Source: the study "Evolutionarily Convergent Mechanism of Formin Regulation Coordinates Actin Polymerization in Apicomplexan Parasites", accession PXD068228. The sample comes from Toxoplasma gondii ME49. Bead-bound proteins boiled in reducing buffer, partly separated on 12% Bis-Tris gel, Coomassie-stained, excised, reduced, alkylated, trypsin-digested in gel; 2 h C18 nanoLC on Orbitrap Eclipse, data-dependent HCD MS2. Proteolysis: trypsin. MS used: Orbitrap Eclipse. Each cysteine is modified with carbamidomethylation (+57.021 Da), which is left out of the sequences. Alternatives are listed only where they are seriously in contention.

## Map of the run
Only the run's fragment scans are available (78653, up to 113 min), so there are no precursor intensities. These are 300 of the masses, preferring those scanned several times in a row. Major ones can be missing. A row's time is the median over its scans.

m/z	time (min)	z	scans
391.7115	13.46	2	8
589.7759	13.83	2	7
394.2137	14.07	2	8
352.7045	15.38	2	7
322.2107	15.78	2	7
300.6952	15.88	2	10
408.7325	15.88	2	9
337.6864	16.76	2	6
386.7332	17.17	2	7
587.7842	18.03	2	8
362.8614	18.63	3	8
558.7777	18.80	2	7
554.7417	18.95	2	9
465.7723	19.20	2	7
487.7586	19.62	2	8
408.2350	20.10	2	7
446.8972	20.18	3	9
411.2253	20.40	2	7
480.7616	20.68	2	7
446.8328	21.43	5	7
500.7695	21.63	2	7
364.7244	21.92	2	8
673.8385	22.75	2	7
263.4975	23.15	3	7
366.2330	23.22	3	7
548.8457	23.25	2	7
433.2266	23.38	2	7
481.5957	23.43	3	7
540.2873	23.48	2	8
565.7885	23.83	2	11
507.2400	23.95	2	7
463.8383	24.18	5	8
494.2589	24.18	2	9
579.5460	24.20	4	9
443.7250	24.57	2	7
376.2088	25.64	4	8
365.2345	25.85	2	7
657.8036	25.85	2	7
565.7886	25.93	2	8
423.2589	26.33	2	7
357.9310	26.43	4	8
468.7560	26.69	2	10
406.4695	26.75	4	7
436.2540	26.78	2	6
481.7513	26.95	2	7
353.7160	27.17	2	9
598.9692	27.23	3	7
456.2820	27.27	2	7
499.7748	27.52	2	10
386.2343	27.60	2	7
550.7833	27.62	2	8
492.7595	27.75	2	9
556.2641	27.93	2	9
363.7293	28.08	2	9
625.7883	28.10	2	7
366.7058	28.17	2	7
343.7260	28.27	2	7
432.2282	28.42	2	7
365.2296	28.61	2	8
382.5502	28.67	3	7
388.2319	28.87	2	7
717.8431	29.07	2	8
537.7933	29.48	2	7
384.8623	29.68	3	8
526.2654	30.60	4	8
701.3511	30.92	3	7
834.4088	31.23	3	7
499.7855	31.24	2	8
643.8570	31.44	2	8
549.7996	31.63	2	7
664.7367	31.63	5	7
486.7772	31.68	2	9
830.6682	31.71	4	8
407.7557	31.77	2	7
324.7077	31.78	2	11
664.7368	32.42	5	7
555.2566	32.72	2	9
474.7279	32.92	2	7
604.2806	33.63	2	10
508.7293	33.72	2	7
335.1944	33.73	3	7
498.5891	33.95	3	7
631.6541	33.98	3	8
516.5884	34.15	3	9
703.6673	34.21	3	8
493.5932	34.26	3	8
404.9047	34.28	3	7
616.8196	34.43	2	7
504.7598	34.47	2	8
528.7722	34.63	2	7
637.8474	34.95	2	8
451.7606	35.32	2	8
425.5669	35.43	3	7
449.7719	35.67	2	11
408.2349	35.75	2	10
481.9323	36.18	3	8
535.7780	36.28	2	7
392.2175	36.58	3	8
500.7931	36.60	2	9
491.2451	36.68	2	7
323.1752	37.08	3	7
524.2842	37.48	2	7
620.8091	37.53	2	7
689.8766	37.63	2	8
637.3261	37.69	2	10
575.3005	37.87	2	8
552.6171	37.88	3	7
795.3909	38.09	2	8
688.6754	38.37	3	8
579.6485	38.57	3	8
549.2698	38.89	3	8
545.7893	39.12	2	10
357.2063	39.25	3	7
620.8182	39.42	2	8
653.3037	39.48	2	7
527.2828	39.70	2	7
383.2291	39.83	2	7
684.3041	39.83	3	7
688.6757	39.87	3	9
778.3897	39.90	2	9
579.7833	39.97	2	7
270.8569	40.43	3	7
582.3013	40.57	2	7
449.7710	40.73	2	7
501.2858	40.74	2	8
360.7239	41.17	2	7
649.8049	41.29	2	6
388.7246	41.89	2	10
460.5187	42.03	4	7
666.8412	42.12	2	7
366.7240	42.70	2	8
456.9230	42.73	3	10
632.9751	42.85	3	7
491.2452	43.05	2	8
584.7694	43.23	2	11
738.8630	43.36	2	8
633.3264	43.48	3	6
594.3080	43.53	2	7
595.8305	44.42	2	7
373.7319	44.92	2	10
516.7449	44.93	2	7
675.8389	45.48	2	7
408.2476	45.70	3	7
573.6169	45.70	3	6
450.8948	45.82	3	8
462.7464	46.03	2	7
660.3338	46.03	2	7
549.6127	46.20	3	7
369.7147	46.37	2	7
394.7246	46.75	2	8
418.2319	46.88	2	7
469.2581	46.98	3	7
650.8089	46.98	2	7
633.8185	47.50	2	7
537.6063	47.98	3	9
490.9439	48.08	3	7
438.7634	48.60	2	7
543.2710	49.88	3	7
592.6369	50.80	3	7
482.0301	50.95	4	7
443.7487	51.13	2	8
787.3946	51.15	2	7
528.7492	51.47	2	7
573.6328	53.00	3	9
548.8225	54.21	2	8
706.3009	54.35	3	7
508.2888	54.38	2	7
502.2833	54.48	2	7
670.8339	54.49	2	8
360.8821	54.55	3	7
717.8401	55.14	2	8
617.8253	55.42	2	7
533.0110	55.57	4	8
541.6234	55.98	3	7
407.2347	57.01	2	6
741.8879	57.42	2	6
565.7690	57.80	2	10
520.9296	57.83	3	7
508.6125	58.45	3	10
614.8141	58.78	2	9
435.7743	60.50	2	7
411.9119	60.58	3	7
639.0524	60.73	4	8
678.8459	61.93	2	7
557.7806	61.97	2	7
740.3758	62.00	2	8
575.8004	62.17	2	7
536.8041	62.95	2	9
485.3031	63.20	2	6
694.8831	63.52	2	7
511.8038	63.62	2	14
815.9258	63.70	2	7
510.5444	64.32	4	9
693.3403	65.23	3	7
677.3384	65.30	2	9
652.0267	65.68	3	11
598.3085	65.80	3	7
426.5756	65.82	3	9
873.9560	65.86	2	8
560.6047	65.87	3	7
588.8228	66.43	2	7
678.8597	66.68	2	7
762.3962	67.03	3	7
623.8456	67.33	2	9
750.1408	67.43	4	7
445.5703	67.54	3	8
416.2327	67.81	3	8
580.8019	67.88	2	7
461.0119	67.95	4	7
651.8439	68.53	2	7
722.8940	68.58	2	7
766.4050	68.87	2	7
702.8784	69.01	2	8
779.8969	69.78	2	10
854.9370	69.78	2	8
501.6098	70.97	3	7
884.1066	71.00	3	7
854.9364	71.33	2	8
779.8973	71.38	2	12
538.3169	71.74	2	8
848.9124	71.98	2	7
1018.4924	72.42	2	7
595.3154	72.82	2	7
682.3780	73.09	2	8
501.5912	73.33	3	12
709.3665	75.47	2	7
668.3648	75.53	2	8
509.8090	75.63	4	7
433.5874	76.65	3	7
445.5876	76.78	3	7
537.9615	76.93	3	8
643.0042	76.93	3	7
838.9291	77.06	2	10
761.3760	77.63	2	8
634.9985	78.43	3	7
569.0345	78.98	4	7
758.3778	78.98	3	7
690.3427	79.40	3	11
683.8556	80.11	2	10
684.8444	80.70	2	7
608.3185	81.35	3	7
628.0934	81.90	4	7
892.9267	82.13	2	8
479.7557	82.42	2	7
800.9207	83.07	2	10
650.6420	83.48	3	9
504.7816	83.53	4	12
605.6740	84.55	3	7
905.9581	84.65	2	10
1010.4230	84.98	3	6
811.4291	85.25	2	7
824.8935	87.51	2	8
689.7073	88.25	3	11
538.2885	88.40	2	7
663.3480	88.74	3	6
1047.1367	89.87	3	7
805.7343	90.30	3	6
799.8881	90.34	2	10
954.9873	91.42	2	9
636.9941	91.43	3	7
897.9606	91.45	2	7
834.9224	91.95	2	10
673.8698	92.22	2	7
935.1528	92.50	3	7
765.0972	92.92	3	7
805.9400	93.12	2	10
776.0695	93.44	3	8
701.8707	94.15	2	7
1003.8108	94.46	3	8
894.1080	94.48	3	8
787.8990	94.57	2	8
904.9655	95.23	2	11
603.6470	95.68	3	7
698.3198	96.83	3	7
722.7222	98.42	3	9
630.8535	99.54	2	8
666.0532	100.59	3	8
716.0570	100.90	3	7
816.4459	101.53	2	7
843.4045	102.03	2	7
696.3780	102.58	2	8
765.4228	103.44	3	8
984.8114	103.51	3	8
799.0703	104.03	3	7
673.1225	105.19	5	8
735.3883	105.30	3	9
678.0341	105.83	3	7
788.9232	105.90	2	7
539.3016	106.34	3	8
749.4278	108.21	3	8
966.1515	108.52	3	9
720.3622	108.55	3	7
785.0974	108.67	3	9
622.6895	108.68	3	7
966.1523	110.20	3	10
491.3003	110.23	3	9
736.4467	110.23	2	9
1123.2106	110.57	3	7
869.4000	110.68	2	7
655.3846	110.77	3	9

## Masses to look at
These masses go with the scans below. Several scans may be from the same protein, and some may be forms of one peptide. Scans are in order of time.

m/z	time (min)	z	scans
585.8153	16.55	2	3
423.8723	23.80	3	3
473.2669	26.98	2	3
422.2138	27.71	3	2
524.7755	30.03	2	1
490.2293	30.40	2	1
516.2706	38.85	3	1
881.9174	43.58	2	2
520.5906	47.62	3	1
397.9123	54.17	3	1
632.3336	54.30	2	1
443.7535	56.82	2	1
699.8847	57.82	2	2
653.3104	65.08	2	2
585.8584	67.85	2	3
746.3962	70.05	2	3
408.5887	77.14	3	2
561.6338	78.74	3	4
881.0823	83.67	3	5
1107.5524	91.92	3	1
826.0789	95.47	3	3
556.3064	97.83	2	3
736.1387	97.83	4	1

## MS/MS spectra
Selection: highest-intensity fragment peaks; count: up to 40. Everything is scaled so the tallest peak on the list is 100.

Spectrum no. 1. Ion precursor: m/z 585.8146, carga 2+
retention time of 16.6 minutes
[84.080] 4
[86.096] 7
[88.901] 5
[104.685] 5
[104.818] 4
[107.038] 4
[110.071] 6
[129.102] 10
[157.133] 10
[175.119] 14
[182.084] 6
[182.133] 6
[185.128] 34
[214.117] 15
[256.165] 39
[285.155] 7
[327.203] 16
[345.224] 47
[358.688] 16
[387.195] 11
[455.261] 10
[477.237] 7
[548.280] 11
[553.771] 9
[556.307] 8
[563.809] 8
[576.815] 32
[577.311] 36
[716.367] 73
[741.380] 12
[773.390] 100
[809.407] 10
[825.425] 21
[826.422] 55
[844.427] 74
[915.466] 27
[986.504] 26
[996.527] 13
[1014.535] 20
Ion assignments:
  86.096 imm L/I
  157.133 a2
  175.119 y1
  185.128 b2
  214.117 internal-AAA
  256.165 b3
  285.155 internal-AAAA
  327.203 b4
  358.688 y8(2+)
  387.195 y9(2+)
  455.261 b6
  477.237 y5
  548.280 y6
  576.815 parent-18(2+)
  716.367 y8
  773.390 y9
  826.422 y10-18
  844.427 y10
  915.466 y11
  986.504 y12
Candidate: LAAAAGPAASSGAR (almost certain)
Source protein: RNA recognition motif-containing protein (TGME49_306600, A0A125YLJ2)

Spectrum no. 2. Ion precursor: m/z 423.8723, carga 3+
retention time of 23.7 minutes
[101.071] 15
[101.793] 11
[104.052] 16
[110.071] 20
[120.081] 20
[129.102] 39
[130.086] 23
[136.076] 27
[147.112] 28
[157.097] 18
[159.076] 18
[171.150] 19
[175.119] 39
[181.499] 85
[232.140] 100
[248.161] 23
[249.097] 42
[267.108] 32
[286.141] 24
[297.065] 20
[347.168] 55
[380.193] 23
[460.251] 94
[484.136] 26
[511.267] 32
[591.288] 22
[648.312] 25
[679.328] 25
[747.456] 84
Ion assignments:
  101.071 imm Q
  104.052 imm M
  110.071 imm H
  175.119 y1
  232.140 y2
  249.097 b2-18
  267.108 b2
  286.141 internal-LDG
  347.168 y3
  380.193 b3
  460.251 y4
  591.288 y5
  648.312 y6
Candidate: EHLNQGMLDGR (almost certain)
Source protein: RNA recognition motif-containing protein (TGME49_306600, A0A125YLJ2)

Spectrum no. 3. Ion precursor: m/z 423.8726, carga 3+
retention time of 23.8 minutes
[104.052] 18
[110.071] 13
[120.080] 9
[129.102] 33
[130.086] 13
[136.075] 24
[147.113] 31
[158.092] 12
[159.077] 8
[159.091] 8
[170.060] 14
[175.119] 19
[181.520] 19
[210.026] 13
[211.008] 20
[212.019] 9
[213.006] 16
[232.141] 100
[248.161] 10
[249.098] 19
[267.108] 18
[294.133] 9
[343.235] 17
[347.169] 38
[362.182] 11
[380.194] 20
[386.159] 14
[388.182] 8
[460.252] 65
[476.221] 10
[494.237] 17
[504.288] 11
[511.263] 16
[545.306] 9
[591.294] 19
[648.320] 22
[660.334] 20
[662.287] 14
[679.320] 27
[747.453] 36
The same precursor as scan 2 and at about the same time. Shared peaks include that scan's b2, b3, y1, y2, y3, y4, y5 and y6.
Ion assignments:
  104.052 imm M
  110.071 imm H
  158.092 y1-17
  175.119 y1
  232.141 y2
  249.098 b2-18
  267.108 b2
  347.169 y3
  362.182 b3-18
  380.194 b3
  460.252 y4
  476.221 b4-18
  494.237 b4
  591.294 y5
  648.320 y6
  662.287 b6-17
  679.320 b6
Candidate: EHLNQGMLDGR (almost certain)
Source protein: RNA recognition motif-containing protein (TGME49_306600, A0A125YLJ2)

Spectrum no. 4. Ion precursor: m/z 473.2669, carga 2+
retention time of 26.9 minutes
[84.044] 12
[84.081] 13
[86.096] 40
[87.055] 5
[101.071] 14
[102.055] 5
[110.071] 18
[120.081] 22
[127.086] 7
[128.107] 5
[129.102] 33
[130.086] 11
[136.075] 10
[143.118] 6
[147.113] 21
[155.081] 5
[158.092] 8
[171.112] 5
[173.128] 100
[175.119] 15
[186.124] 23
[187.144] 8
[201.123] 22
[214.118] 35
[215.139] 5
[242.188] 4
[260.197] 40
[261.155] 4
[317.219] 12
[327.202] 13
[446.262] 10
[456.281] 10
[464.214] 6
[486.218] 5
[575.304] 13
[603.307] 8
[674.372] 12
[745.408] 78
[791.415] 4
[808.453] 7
Ion assignments:
  84.044 imm E-18
  84.081 imm K-17
  86.096 imm L/I
  102.055 imm E
  129.102 y1-18
  130.086 y1-17
  143.118 internal-VA-28
  147.113 y1
  171.112 internal-VA
  173.128 a2
  201.123 b2
  242.188 y2-18
  260.197 y2
  317.219 y3
  446.262 y4
  575.304 y5
  674.372 y6
  745.408 y7
Candidate: TVAVEEGLK (almost certain)
Source protein: Immune mapped protein 2 N-terminal domain-containing protein (TGME49_293470, A0A125YZ07)

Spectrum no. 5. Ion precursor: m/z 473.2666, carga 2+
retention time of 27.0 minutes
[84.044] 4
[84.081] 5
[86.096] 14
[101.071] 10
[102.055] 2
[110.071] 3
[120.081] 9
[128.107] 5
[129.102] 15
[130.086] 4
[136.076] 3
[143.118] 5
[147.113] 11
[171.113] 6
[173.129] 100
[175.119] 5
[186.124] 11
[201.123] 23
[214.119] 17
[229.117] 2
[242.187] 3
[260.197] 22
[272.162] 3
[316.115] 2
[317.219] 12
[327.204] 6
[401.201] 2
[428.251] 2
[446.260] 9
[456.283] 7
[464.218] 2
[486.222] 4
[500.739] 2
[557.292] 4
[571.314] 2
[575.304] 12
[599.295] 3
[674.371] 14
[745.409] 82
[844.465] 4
Same precursor as scan 4 and at about the same time. Recurring here: that scan's b2, y1, y2, y3, y4, y5, y6 and y7.
Ion assignments:
  84.044 imm E-18
  84.081 imm K-17
  86.096 imm L/I
  102.055 imm E
  129.102 y1-18
  130.086 y1-17
  143.118 internal-VA-28
  147.113 y1
  171.113 internal-VA
  173.129 a2
  201.123 b2
  229.117 internal-VE
  242.187 y2-18
  260.197 y2
  272.162 b3
  316.115 internal-EEG
  317.219 y3
  428.251 y4-18
  446.260 y4
  557.292 y5-18
  575.304 y5
  674.371 y6
  745.409 y7
Candidate: TVAVEEGLK (almost certain)
Source protein: Immune mapped protein 2 N-terminal domain-containing protein (TGME49_293470, A0A125YZ07)

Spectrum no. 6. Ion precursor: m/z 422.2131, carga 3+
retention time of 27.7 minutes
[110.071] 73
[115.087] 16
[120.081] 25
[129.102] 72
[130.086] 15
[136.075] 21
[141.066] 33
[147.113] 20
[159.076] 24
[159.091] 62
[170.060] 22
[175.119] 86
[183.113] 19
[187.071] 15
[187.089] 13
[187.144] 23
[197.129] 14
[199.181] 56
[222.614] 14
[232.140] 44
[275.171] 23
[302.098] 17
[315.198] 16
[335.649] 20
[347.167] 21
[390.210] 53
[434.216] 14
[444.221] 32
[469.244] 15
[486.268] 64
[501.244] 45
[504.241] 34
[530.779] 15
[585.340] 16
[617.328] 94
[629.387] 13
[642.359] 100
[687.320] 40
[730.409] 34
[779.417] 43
Ion assignments:
  110.071 imm H
  159.076 a2
  175.119 y1
  187.071 b2
  302.098 internal-DEG
  390.210 y7(2+)
  469.244 y4-17
  486.268 y4
  530.779 y10-18(2+)
  585.340 y5
  642.359 y6
  779.417 y7
Candidate: ADEGLHGVPVDR (almost certain)
Source protein: Transcription elongation factor A TFIIS (TCEA1, A0A125YM38)

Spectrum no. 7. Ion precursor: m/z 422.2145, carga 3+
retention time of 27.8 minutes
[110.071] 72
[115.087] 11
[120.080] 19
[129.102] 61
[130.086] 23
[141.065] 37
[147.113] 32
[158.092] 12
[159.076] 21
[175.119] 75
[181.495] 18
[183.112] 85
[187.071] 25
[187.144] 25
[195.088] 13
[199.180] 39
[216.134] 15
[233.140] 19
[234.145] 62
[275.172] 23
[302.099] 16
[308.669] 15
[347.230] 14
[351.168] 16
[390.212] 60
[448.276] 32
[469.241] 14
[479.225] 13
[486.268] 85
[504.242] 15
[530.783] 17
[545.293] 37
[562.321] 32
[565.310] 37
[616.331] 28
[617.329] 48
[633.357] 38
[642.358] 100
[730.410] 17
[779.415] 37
Same precursor as scan 6 and at about the same time. Shared peaks include that scan's b2, y1, y4, y6, y7 and y7(2+).
Ion assignments:
  110.071 imm H
  158.092 y1-17
  159.076 a2
  175.119 y1
  187.071 b2
  302.099 internal-DEG
  390.212 y7(2+)
  469.241 y4-17
  486.268 y4
  530.783 y10-18(2+)
  642.358 y6
  779.415 y7
Candidate: ADEGLHGVPVDR (highly likely)
Source protein: Transcription elongation factor A TFIIS (TCEA1, A0A125YM38)

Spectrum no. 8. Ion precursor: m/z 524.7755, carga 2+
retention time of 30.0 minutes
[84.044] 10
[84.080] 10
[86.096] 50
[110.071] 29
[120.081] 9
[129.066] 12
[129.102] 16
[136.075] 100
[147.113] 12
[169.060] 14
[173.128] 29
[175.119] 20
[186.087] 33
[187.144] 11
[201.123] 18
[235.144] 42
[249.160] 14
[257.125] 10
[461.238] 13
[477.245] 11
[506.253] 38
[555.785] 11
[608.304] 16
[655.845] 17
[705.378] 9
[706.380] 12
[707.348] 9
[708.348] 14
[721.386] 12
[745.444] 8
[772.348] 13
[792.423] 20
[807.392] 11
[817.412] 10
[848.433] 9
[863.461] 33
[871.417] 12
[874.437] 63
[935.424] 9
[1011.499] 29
Ion assignments:
  84.044 imm E-18
  84.080 imm K-17
  86.096 imm L/I
  120.081 imm F
  129.102 y1-18
  147.113 y1
  169.060 b2-17
  186.087 b2
  257.125 b3
  461.238 y4
  608.304 y5
  721.386 y6
  792.423 y7
  863.461 y8
Candidate: GQAALFNAEK (almost certain)
Source protein: AMP-binding enzyme (TGME49_224890, S8F0J5)

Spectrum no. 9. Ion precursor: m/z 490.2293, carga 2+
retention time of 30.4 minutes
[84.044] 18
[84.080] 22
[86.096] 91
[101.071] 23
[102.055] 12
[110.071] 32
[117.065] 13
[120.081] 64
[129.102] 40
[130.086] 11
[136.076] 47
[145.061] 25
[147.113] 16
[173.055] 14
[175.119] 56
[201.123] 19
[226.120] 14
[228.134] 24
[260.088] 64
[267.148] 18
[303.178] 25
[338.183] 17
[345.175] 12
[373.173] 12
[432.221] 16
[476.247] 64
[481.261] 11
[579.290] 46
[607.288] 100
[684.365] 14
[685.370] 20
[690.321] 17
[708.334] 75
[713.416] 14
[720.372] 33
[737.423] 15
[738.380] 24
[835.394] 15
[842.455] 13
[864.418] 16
Ion assignments:
  86.096 imm L/I
  117.065 a2
  145.061 b2
  173.055 internal-GD
  175.119 y1
  260.088 b3
  345.175 a4
  373.173 b4
  476.247 y4
  607.288 y5
  720.372 y6
  835.394 y7
Candidate: SGDLMSVDR (almost certain)
Source protein: AMP-binding enzyme (TGME49_224890, S8F0J5)

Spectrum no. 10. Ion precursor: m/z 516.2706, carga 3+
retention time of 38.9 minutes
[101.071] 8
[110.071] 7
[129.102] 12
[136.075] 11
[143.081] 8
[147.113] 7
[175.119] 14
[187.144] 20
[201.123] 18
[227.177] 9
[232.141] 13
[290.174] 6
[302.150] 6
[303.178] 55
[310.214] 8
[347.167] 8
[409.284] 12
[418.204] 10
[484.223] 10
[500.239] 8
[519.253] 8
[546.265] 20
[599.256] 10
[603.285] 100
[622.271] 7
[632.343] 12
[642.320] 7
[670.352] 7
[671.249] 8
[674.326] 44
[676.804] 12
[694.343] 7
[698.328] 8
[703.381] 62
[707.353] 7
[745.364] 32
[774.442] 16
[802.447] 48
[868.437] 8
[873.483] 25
Ion assignments:
  101.071 imm Q
  143.081 internal-AA
  175.119 y1
  302.150 y6(2+)
  303.178 y2
  418.204 y3
  519.253 b4
  546.265 y5
  603.285 y6
  632.343 b5
  674.326 y7
  703.381 b6
  745.364 y8
  802.447 b7
  873.483 b8
Candidate: KFQDLAVAAGGADQR (almost certain)
Source protein: Immune mapped protein 2 N-terminal domain-containing protein (TGME49_293470, A0A125YZ07)

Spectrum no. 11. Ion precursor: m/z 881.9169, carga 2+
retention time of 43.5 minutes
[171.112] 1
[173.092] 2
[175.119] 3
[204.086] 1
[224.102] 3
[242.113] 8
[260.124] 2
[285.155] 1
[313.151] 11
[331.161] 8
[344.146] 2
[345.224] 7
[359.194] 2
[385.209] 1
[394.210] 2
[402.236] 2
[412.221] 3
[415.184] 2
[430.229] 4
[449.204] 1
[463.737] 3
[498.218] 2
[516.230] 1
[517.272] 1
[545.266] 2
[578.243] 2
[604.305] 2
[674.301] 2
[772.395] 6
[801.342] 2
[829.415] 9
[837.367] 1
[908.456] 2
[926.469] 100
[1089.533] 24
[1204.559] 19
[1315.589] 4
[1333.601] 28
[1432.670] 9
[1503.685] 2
Ion assignments:
  171.112 internal-AV
  173.092 internal-TA
  175.119 y1
  242.113 b3-18
  260.124 b3
  313.151 b4-18
  331.161 b4
  344.146 internal-VED
  345.224 y3
  359.194 internal-STAV
  402.236 a5
  412.221 b5-18
  415.184 internal-AVED
  430.229 b5
  463.737 y10(2+)
  517.272 y5
  545.266 y11(2+)
  604.305 y6
  674.301 b7
  772.395 y8
  829.415 y9
  837.367 b8
  908.456 y10-18
  926.469 y10
  1089.533 y11
  1204.559 y12
  1315.589 y13-18
  1333.601 y13
  1432.670 y14
Candidate: ASTAVEDYPGPASGDAVR (almost certain)
Source protein: Transcription elongation factor A TFIIS (TCEA1, A0A125YM38)

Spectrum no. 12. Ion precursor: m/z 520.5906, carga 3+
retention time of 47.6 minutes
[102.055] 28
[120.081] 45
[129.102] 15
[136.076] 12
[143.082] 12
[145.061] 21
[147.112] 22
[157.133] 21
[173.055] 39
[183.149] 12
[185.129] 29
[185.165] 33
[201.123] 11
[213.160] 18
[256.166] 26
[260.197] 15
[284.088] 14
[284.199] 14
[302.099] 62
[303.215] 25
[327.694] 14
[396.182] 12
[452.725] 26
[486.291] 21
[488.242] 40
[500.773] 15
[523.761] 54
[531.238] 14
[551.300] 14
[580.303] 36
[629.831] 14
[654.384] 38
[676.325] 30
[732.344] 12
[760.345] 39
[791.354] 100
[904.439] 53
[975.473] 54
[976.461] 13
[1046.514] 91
Ion assignments:
  102.055 imm E
  129.102 y1-18
  143.082 internal-AA
  145.061 a2
  147.112 y1
  157.133 internal-IA-28
  173.055 b2
  185.129 internal-IA
  185.165 internal-VI-28
  213.160 internal-VI
  256.166 internal-IAA
  284.088 b3-18
  284.199 internal-VIA
  302.099 b3
  303.215 y2
  396.182 y6(2+)
  452.725 y7(2+)
  488.242 y8(2+)
  523.761 y9(2+)
  580.303 y10(2+)
  629.831 y11(2+)
  676.325 y5
  791.354 y6
  904.439 y7
  975.473 y8
  1046.514 y9
Candidate: DGEVIAAIDEEDRK (almost certain)
Source protein: Immune mapped protein 2 N-terminal domain-containing protein (TGME49_293470, A0A125YZ07)

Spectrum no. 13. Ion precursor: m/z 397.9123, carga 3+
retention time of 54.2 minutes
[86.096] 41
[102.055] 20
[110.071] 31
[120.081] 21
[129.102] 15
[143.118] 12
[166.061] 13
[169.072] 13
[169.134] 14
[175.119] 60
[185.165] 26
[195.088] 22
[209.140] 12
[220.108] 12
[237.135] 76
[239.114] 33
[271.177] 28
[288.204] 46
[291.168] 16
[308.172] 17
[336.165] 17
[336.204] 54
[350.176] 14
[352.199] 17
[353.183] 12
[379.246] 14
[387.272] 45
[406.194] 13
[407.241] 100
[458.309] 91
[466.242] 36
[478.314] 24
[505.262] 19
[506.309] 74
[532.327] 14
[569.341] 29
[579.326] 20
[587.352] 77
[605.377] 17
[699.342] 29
Ion assignments:
  86.096 imm L/I
  102.055 imm E
  110.071 imm H
  175.119 y1
  209.140 a2
  237.135 b2
  271.177 y2-17
  288.204 y2
  308.172 internal-HVA
  336.204 b3
  379.246 a4
  387.272 y3
  407.241 b4
  458.309 y4
  478.314 a5
  506.309 b5
  569.341 y5-18
  587.352 y5
  605.377 b6
Candidate: VHVAVVEAVIR (almost certain)
Source protein: Immune mapped protein 2 N-terminal domain-containing protein (TGME49_293470, A0A125YZ07)

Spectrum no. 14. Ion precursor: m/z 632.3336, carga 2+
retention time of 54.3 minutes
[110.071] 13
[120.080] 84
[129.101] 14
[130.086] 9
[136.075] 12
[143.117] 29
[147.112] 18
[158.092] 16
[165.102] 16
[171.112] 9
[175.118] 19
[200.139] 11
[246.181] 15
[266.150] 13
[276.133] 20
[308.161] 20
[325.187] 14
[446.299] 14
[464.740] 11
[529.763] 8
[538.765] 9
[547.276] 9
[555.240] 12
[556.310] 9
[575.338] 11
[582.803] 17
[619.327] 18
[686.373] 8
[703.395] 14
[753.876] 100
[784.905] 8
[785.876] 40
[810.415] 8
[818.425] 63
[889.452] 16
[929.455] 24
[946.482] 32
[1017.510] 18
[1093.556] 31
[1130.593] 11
Ion assignments:
  120.080 imm F
  129.101 y1-18
  130.086 y1-17
  143.117 a2
  147.112 y1
  171.112 b2
  246.181 y2
  276.133 internal-FQ
  446.299 y4
  464.740 y8-18(2+)
  538.765 y9-17(2+)
  547.276 y9(2+)
  575.338 y5
  686.373 y6-17
  703.395 y6
  818.425 y7
  929.455 y8-17
  946.482 y8
  1093.556 y9
Candidate: GLFQDQETVVK (almost certain)
Source protein: AMP-binding enzyme (TGME49_224890, S8F0J5)

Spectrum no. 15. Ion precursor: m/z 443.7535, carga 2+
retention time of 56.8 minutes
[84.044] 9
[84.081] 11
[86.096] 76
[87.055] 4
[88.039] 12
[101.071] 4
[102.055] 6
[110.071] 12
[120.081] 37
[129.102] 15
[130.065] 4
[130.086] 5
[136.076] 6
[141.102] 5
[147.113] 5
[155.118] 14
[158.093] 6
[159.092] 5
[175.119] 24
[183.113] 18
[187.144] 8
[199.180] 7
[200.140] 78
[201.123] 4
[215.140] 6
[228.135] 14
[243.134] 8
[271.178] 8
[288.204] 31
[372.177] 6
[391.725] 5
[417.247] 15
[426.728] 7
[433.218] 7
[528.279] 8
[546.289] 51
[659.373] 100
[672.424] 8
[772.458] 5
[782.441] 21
Ion assignments:
  84.044 imm E-18
  86.096 imm L/I
  87.055 a1
  102.055 imm E
  158.093 y1-17
  175.119 y1
  200.140 a2
  215.140 internal-LE-28
  228.135 b2
  243.134 internal-LE
  271.178 y2-17
  288.204 y2
  372.177 internal-LEE
  417.247 y3
  528.279 y4-18
  546.289 y4
  659.373 y5
  772.458 y6
Candidate: NLLEEIR (almost certain)
Source protein: AMP-binding enzyme (TGME49_224890, S8F0J5)

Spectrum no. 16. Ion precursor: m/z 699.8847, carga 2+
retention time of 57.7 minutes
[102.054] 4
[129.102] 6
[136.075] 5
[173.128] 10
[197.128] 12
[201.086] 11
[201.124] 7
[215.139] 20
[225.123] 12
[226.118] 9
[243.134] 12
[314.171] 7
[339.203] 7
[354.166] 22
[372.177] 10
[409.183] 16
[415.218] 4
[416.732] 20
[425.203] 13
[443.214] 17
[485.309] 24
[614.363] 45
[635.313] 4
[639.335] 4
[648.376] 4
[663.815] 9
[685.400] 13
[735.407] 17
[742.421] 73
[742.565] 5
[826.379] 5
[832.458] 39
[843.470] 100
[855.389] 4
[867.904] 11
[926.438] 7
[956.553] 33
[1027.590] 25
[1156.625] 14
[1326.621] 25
Ion assignments:
  102.054 a1
  173.128 internal-VT-28
  201.086 internal-EA
  201.124 internal-VT
  215.139 a2
  225.123 b2-18
  226.118 internal-GAP
  243.134 b2
  314.171 internal-IEA
  339.203 internal-PAAV
  354.166 b3-18
  372.177 b3
  415.218 a4
  425.203 b4-18
  443.214 b4
  614.363 y6
  639.335 b6-18
  685.400 y7
  742.421 y8
  843.470 y9
  956.553 y10
  1027.590 y11
  1156.625 y12
Candidate: EIEALTGAPAAVTR (almost certain)
Source protein: Immune mapped protein 2 N-terminal domain-containing protein (TGME49_293470, A0A125YZ07)

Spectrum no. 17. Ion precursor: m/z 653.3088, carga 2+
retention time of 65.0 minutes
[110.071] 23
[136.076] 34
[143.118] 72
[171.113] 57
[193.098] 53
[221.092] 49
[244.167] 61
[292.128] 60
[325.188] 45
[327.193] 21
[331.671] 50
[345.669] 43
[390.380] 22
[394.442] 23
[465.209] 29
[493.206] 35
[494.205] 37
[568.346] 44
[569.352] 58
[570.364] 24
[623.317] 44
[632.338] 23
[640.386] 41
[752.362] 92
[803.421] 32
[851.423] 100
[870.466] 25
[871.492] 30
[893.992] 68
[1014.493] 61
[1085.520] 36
Ion assignments:
  136.076 imm Y
  193.098 a2
  221.092 b2
  292.128 b3
  623.317 y5
  752.362 y6
  851.423 y7
  1014.493 y8
  1085.520 y9
Candidate: GYAYVEFDSVR (almost certain)
Source protein: RNA recognition motif-containing protein (TGME49_306600, A0A125YLJ2)

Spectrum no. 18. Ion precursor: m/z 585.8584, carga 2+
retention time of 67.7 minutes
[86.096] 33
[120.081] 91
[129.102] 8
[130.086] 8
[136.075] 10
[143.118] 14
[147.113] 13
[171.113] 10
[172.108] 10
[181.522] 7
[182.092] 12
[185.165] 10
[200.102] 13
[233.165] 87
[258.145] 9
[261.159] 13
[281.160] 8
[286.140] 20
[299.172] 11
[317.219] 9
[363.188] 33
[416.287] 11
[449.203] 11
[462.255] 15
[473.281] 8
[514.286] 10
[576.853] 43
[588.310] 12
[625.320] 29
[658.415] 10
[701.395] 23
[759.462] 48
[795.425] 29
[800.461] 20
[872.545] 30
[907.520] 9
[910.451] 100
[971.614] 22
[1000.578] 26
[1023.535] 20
Ion assignments:
  86.096 imm L/I
  129.102 y1-18
  130.086 y1-17
  147.113 y1
  172.108 a2
  182.092 b2-18
  200.102 b2
  281.160 b3-18
  299.172 b3
  317.219 y3
  416.287 y4
  576.853 parent-18(2+)
  625.320 b6-17
  658.415 y6
  759.462 y7
  872.545 y8
  907.520 b9-18
  971.614 y9
Candidate: QAVITEIVAVK (almost certain)
Source protein: Uncharacterized protein (TGME49_209600, A0A125YSN3)

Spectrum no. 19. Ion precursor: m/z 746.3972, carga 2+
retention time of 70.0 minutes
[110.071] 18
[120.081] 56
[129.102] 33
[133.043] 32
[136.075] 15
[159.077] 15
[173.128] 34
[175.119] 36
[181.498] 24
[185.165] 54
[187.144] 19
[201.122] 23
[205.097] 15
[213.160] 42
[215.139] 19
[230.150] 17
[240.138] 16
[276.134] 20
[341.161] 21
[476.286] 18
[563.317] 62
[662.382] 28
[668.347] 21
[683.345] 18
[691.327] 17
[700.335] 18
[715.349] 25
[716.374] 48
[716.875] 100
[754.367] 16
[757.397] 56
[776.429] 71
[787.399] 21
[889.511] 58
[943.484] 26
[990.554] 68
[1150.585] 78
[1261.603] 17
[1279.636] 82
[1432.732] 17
Ion assignments:
  133.043 imm C(cam)
  173.128 internal-SL-28
  175.119 y1
  185.165 a2
  187.144 internal-TL-28
  201.122 internal-SL
  213.160 b2
  215.139 internal-TL
  476.286 y4
  563.317 y5
  662.382 y6
  716.374 b6
  776.429 y7
  889.511 y8
  990.554 y9
  1150.585 y10
  1261.603 y11-18
  1279.636 y11
Candidate: VLECTLNVSSLTR (almost certain)
Source protein: RNA recognition motif-containing protein (TGME49_306600, A0A125YLJ2)

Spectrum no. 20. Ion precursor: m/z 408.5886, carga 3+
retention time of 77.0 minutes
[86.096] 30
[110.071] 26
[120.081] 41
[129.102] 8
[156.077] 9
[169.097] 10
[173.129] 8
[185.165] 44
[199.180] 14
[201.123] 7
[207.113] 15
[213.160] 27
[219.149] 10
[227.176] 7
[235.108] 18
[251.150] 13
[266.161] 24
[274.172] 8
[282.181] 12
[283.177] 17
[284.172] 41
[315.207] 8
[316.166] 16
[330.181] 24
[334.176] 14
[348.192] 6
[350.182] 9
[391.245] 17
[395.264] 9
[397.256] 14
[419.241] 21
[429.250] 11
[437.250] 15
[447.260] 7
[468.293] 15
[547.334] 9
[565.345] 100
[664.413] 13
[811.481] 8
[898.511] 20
Ion assignments:
  86.096 imm L/I
  110.071 imm H
  120.081 imm F
  129.102 y1-18
  169.097 internal-PA
  173.129 internal-LS-28
  185.165 a2
  199.180 internal-LL-28
  201.123 internal-LS
  207.113 internal-SF-28
  213.160 b2
  227.176 internal-LL
  235.108 internal-SF
  251.150 internal-LH
  266.161 y2-18
  282.181 internal-PAL
  283.177 y5(2+)
  284.172 y2
  316.166 internal-SFV-18
  330.181 internal-LSF-18
  334.176 internal-SFV
  348.192 internal-LSF
  395.264 b4-18
  397.256 y3
  419.241 internal-PALH
  447.260 internal-LSFV
  468.293 y4
  565.345 y5
  664.413 y6
  811.481 y7
  898.511 y8
Candidate: VLLSFVPALHK (almost certain)
Source protein: Immune mapped protein 2 N-terminal domain-containing protein (TGME49_293470, A0A125YZ07)

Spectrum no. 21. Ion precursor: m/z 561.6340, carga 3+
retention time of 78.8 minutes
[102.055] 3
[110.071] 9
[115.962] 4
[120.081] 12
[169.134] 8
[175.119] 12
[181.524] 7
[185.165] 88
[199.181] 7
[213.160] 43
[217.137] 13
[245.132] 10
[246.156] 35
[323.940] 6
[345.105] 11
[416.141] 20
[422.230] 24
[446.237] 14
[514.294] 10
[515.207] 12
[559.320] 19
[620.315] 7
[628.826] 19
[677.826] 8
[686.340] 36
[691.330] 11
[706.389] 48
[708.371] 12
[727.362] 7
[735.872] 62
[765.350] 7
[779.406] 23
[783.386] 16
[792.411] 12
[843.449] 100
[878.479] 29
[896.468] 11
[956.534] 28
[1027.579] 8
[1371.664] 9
Ion assignments:
  102.055 imm E
  110.071 imm H
  120.081 imm F
  175.119 y1
  185.165 a2
  213.160 b2
  246.156 y2
  345.105 internal-DDN
  416.141 internal-DDNA
  422.230 y7(2+)
  446.237 y4
  514.294 y9(2+)
  559.320 y5
  620.315 y11-17(2+)
  628.826 y11(2+)
  677.826 y12-17(2+)
  686.340 y12(2+)
  706.389 y6
  727.362 b7
  735.872 y13(2+)
  792.411 y14(2+)
  843.449 y7
  956.534 y8
  1027.579 y9
  1371.664 y12
Candidate: VLVDDNAIHFIAEAR (almost certain)
Source protein: Uncharacterized protein (TGME49_209600, A0A125YSN3)

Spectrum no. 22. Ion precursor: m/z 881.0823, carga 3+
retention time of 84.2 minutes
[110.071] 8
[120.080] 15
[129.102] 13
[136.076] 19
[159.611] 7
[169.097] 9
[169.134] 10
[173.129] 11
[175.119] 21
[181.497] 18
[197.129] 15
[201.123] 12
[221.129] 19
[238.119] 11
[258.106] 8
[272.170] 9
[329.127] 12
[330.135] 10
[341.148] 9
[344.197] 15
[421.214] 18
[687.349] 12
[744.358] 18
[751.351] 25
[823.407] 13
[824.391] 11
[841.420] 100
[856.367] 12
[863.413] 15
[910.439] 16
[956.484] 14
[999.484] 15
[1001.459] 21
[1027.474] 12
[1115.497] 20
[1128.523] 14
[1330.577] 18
Ion assignments:
  120.080 imm F
  136.076 imm Y
  169.134 internal-PV-28
  173.129 internal-TV-28
  175.119 y1
  197.129 internal-PV
  201.123 internal-TV
  221.129 a2
  344.197 internal-FPV
  421.214 y7(2+)
  744.358 y6
  823.407 y7-18
  824.391 y7-17
  841.420 y7
  1001.459 y8
  1115.497 y9
  1330.577 y11
Candidate: TFPVFVYGEATVSQNCPPNTQER (highly likely)
Source protein: AMP-binding enzyme (TGME49_224890, S8F0J5)

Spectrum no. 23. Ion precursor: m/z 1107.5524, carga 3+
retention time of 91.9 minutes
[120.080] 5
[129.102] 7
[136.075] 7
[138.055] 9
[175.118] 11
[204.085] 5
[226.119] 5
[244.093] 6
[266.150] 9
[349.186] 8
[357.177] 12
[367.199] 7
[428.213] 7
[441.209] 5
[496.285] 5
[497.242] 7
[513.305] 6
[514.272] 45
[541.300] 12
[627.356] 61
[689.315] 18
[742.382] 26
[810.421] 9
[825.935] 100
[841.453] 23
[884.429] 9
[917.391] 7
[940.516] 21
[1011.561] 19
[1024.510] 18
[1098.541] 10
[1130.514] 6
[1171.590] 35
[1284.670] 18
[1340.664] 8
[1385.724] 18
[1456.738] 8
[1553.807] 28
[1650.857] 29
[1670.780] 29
Ion assignments:
  175.118 y1
  226.119 internal-PQ
  244.093 internal-DQ
  266.150 internal-PPA
  357.177 internal-LDQ
  367.199 internal-PPAT
  428.213 b4
  497.242 y4-17
  513.305 a5
  514.272 y4
  541.300 b5
  627.356 y5
  742.382 y6
  825.935 y15(2+)
  841.453 y7
  884.429 b8
  940.516 y8
  1011.561 y9
  1171.590 y10
  1284.670 y11
  1340.664 b13
  1385.724 y12
  1553.807 y14
  1650.857 y15
  1670.780 b16
Candidate: ALDQLVDEGKEAADTNPPATLCAVVDLPQNR (almost certain)
Source protein: Uncharacterized protein (TGME49_209600, A0A125YSN3)

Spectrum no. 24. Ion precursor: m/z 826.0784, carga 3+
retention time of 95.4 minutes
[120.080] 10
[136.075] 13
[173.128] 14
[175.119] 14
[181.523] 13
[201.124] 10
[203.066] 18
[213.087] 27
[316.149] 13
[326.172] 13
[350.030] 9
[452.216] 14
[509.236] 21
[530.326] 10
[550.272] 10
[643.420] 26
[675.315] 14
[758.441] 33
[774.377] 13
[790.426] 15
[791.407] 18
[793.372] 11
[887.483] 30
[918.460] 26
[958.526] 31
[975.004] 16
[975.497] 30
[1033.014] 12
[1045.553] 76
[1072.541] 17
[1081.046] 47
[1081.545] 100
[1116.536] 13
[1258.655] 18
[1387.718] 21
Ion assignments:
  175.119 y1
  203.066 b2
  213.087 internal-PD
  316.149 b3
  326.172 internal-DLP
  530.326 y4
  643.420 y5
  675.315 internal-PDLPDH
  758.441 y6
  887.483 y7
  918.460 y16(2+)
  958.526 y8
  975.004 y17(2+)
  975.497 y17(2+) 13C
  1045.553 y9
  1072.541 y19-17(2+)
  1081.046 y19(2+)
  1081.545 y19(2+) 13C
  1258.655 y11
  1387.718 y12
Candidate: SDLPDLPDHVENVSAEDLELLR (almost certain)
Source protein: Immune mapped protein 2 N-terminal domain-containing protein (TGME49_293470, A0A125YZ07)

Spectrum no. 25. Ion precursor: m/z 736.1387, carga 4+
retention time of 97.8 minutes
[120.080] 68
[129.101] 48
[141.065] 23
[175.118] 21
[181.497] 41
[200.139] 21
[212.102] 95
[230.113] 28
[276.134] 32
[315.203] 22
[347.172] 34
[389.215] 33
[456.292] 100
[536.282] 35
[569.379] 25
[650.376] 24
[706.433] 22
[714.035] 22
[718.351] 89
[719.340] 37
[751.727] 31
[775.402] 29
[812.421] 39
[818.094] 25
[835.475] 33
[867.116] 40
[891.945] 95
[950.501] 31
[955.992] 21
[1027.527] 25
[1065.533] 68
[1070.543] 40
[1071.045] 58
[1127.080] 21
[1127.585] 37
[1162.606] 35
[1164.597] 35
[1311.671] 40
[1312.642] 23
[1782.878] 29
Ion assignments:
  120.080 imm F
  141.065 b2-18
  175.118 y1
  200.139 internal-AK
  212.102 b3-18
  230.113 b3
  276.134 internal-FQ
  347.172 internal-FQA
  389.215 internal-LFQ
  456.292 y4
  569.379 y5
  706.433 y6
  714.035 y19(3+)
  751.727 y20(3+)
  775.402 y21(3+)
  818.094 y22(3+)
  835.475 y7
  867.116 y23(3+)
  891.945 y15(2+)
  950.501 y8
  955.992 y16(2+)
  1065.533 y9
  1070.543 y19(2+)
  1071.045 y19(2+) 13C
  1127.080 y20(2+)
  1127.585 y20(2+) 13C
  1162.606 y21(2+)
  1164.597 y10
  1311.671 y11
  1782.878 y15
Candidate: GTALFQAISAAKPTCIFVDDEHLPALR (almost certain)
Source protein: AMP-binding enzyme (TGME49_224890, S8F0J5)

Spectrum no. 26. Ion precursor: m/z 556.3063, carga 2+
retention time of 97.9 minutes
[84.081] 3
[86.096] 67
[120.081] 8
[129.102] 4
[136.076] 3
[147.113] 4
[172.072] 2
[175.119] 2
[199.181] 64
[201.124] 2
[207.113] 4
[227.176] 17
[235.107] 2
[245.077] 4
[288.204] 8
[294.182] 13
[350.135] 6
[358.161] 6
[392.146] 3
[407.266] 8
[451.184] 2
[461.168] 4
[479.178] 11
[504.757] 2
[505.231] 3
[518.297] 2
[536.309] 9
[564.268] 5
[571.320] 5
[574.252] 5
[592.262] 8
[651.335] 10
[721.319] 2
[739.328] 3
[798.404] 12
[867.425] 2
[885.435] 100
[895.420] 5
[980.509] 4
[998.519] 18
Ion assignments:
  84.081 imm K-17
  86.096 imm L/I
  120.081 imm F
  129.102 y1-18
  147.113 y1
  199.181 a2
  201.124 internal-LS
  207.113 internal-SF-28
  227.176 b2
  235.107 internal-SF
  245.077 internal-DE
  294.182 y2
  350.135 internal-SFD
  358.161 internal-DEL
  392.146 internal-FDE
  407.266 y3
  479.178 internal-SFDE
  505.231 internal-FDEL
  518.297 y4-18
  536.309 y4
  651.335 y5
  798.404 y6
  867.425 y7-18
  885.435 y7
  980.509 y8-18
  998.519 y8
Candidate: LLSFDELFK (almost certain)
Source protein: Uncharacterized protein (TGME49_209600, A0A125YSN3)

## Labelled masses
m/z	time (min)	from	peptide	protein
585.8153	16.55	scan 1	LAAAAGPAASSGAR	RNA recognition motif-containing protein (A0A125YLJ2)
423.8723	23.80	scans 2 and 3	EHLNQGMLDGR	RNA recognition motif-containing protein (A0A125YLJ2)
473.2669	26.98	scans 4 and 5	TVAVEEGLK	Immune mapped protein 2 N-terminal domain-containing protein (A0A125YZ07)
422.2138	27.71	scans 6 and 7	ADEGLHGVPVDR	TCEA1
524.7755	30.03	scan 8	GQAALFNAEK	AMP-binding enzyme (S8F0J5)
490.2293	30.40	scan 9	SGDLMSVDR	AMP-binding enzyme (S8F0J5)
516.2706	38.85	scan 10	KFQDLAVAAGGADQR	Immune mapped protein 2 N-terminal domain-containing protein (A0A125YZ07)
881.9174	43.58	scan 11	ASTAVEDYPGPASGDAVR	TCEA1
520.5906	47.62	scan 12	DGEVIAAIDEEDRK	Immune mapped protein 2 N-terminal domain-containing protein (A0A125YZ07)
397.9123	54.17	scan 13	VHVAVVEAVIR	Immune mapped protein 2 N-terminal domain-containing protein (A0A125YZ07)
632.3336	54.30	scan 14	GLFQDQETVVK	AMP-binding enzyme (S8F0J5)
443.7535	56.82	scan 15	NLLEEIR	AMP-binding enzyme (S8F0J5)
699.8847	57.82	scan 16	EIEALTGAPAAVTR	Immune mapped protein 2 N-terminal domain-containing protein (A0A125YZ07)
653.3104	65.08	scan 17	GYAYVEFDSVR	RNA recognition motif-containing protein (A0A125YLJ2)
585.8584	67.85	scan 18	QAVITEIVAVK	Uncharacterized protein (A0A125YSN3)
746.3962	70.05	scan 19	VLECTLNVSSLTR	RNA recognition motif-containing protein (A0A125YLJ2)
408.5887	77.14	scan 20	VLLSFVPALHK	Immune mapped protein 2 N-terminal domain-containing protein (A0A125YZ07)
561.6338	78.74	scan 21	VLVDDNAIHFIAEAR	Uncharacterized protein (A0A125YSN3)
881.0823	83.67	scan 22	TFPVFVYGEATVSQNCPPNTQER	AMP-binding enzyme (S8F0J5)
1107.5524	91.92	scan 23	ALDQLVDEGKEAADTNPPATLCAVVDLPQNR	Uncharacterized protein (A0A125YSN3)
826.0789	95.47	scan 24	SDLPDLPDHVENVSAEDLELLR	Immune mapped protein 2 N-terminal domain-containing protein (A0A125YZ07)
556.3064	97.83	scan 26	LLSFDELFK	Uncharacterized protein (A0A125YSN3)
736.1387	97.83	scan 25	GTALFQAISAAKPTCIFVDDEHLPALR	AMP-binding enzyme (S8F0J5)

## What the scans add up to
- Scans 1, 2, 3, 17 and 19: 4 peptides of RNA recognition motif-containing protein (TGME49_306600, A0A125YLJ2). These scans cover residues 4-16, 49-59, 66-76 and 97-110 of its 189 residues.
- Scans 4, 5, 10, 12, 13, 16, 20 and 24: 7 peptides of Immune mapped protein 2 N-terminal domain-containing protein (TGME49_293470, A0A125YZ07). These scans cover residues 29-37, 41-68, 113-145, 213-223 and 341-355 of its 400 residues.
- Scans 6, 7 and 11: 2 peptides of Transcription elongation factor A TFIIS (TCEA1, A0A125YM38). These scans cover residues 212-223 and 228-245 of its 418 residues.
- Scans 8, 9, 14, 15, 22 and 25: 6 peptides of AMP-binding enzyme (TGME49_224890, S8F0J5). These scans cover residues 229-239, 382-391, 445-471, 550-579 and 1044-1052 of its 1075 residues.
- Scans 18, 21, 23 and 26: 4 peptides of Uncharacterized protein (TGME49_209600, A0A125YSN3). These scans cover residues 81-89, 127-141, 364-374 and 384-414 of its 451 residues.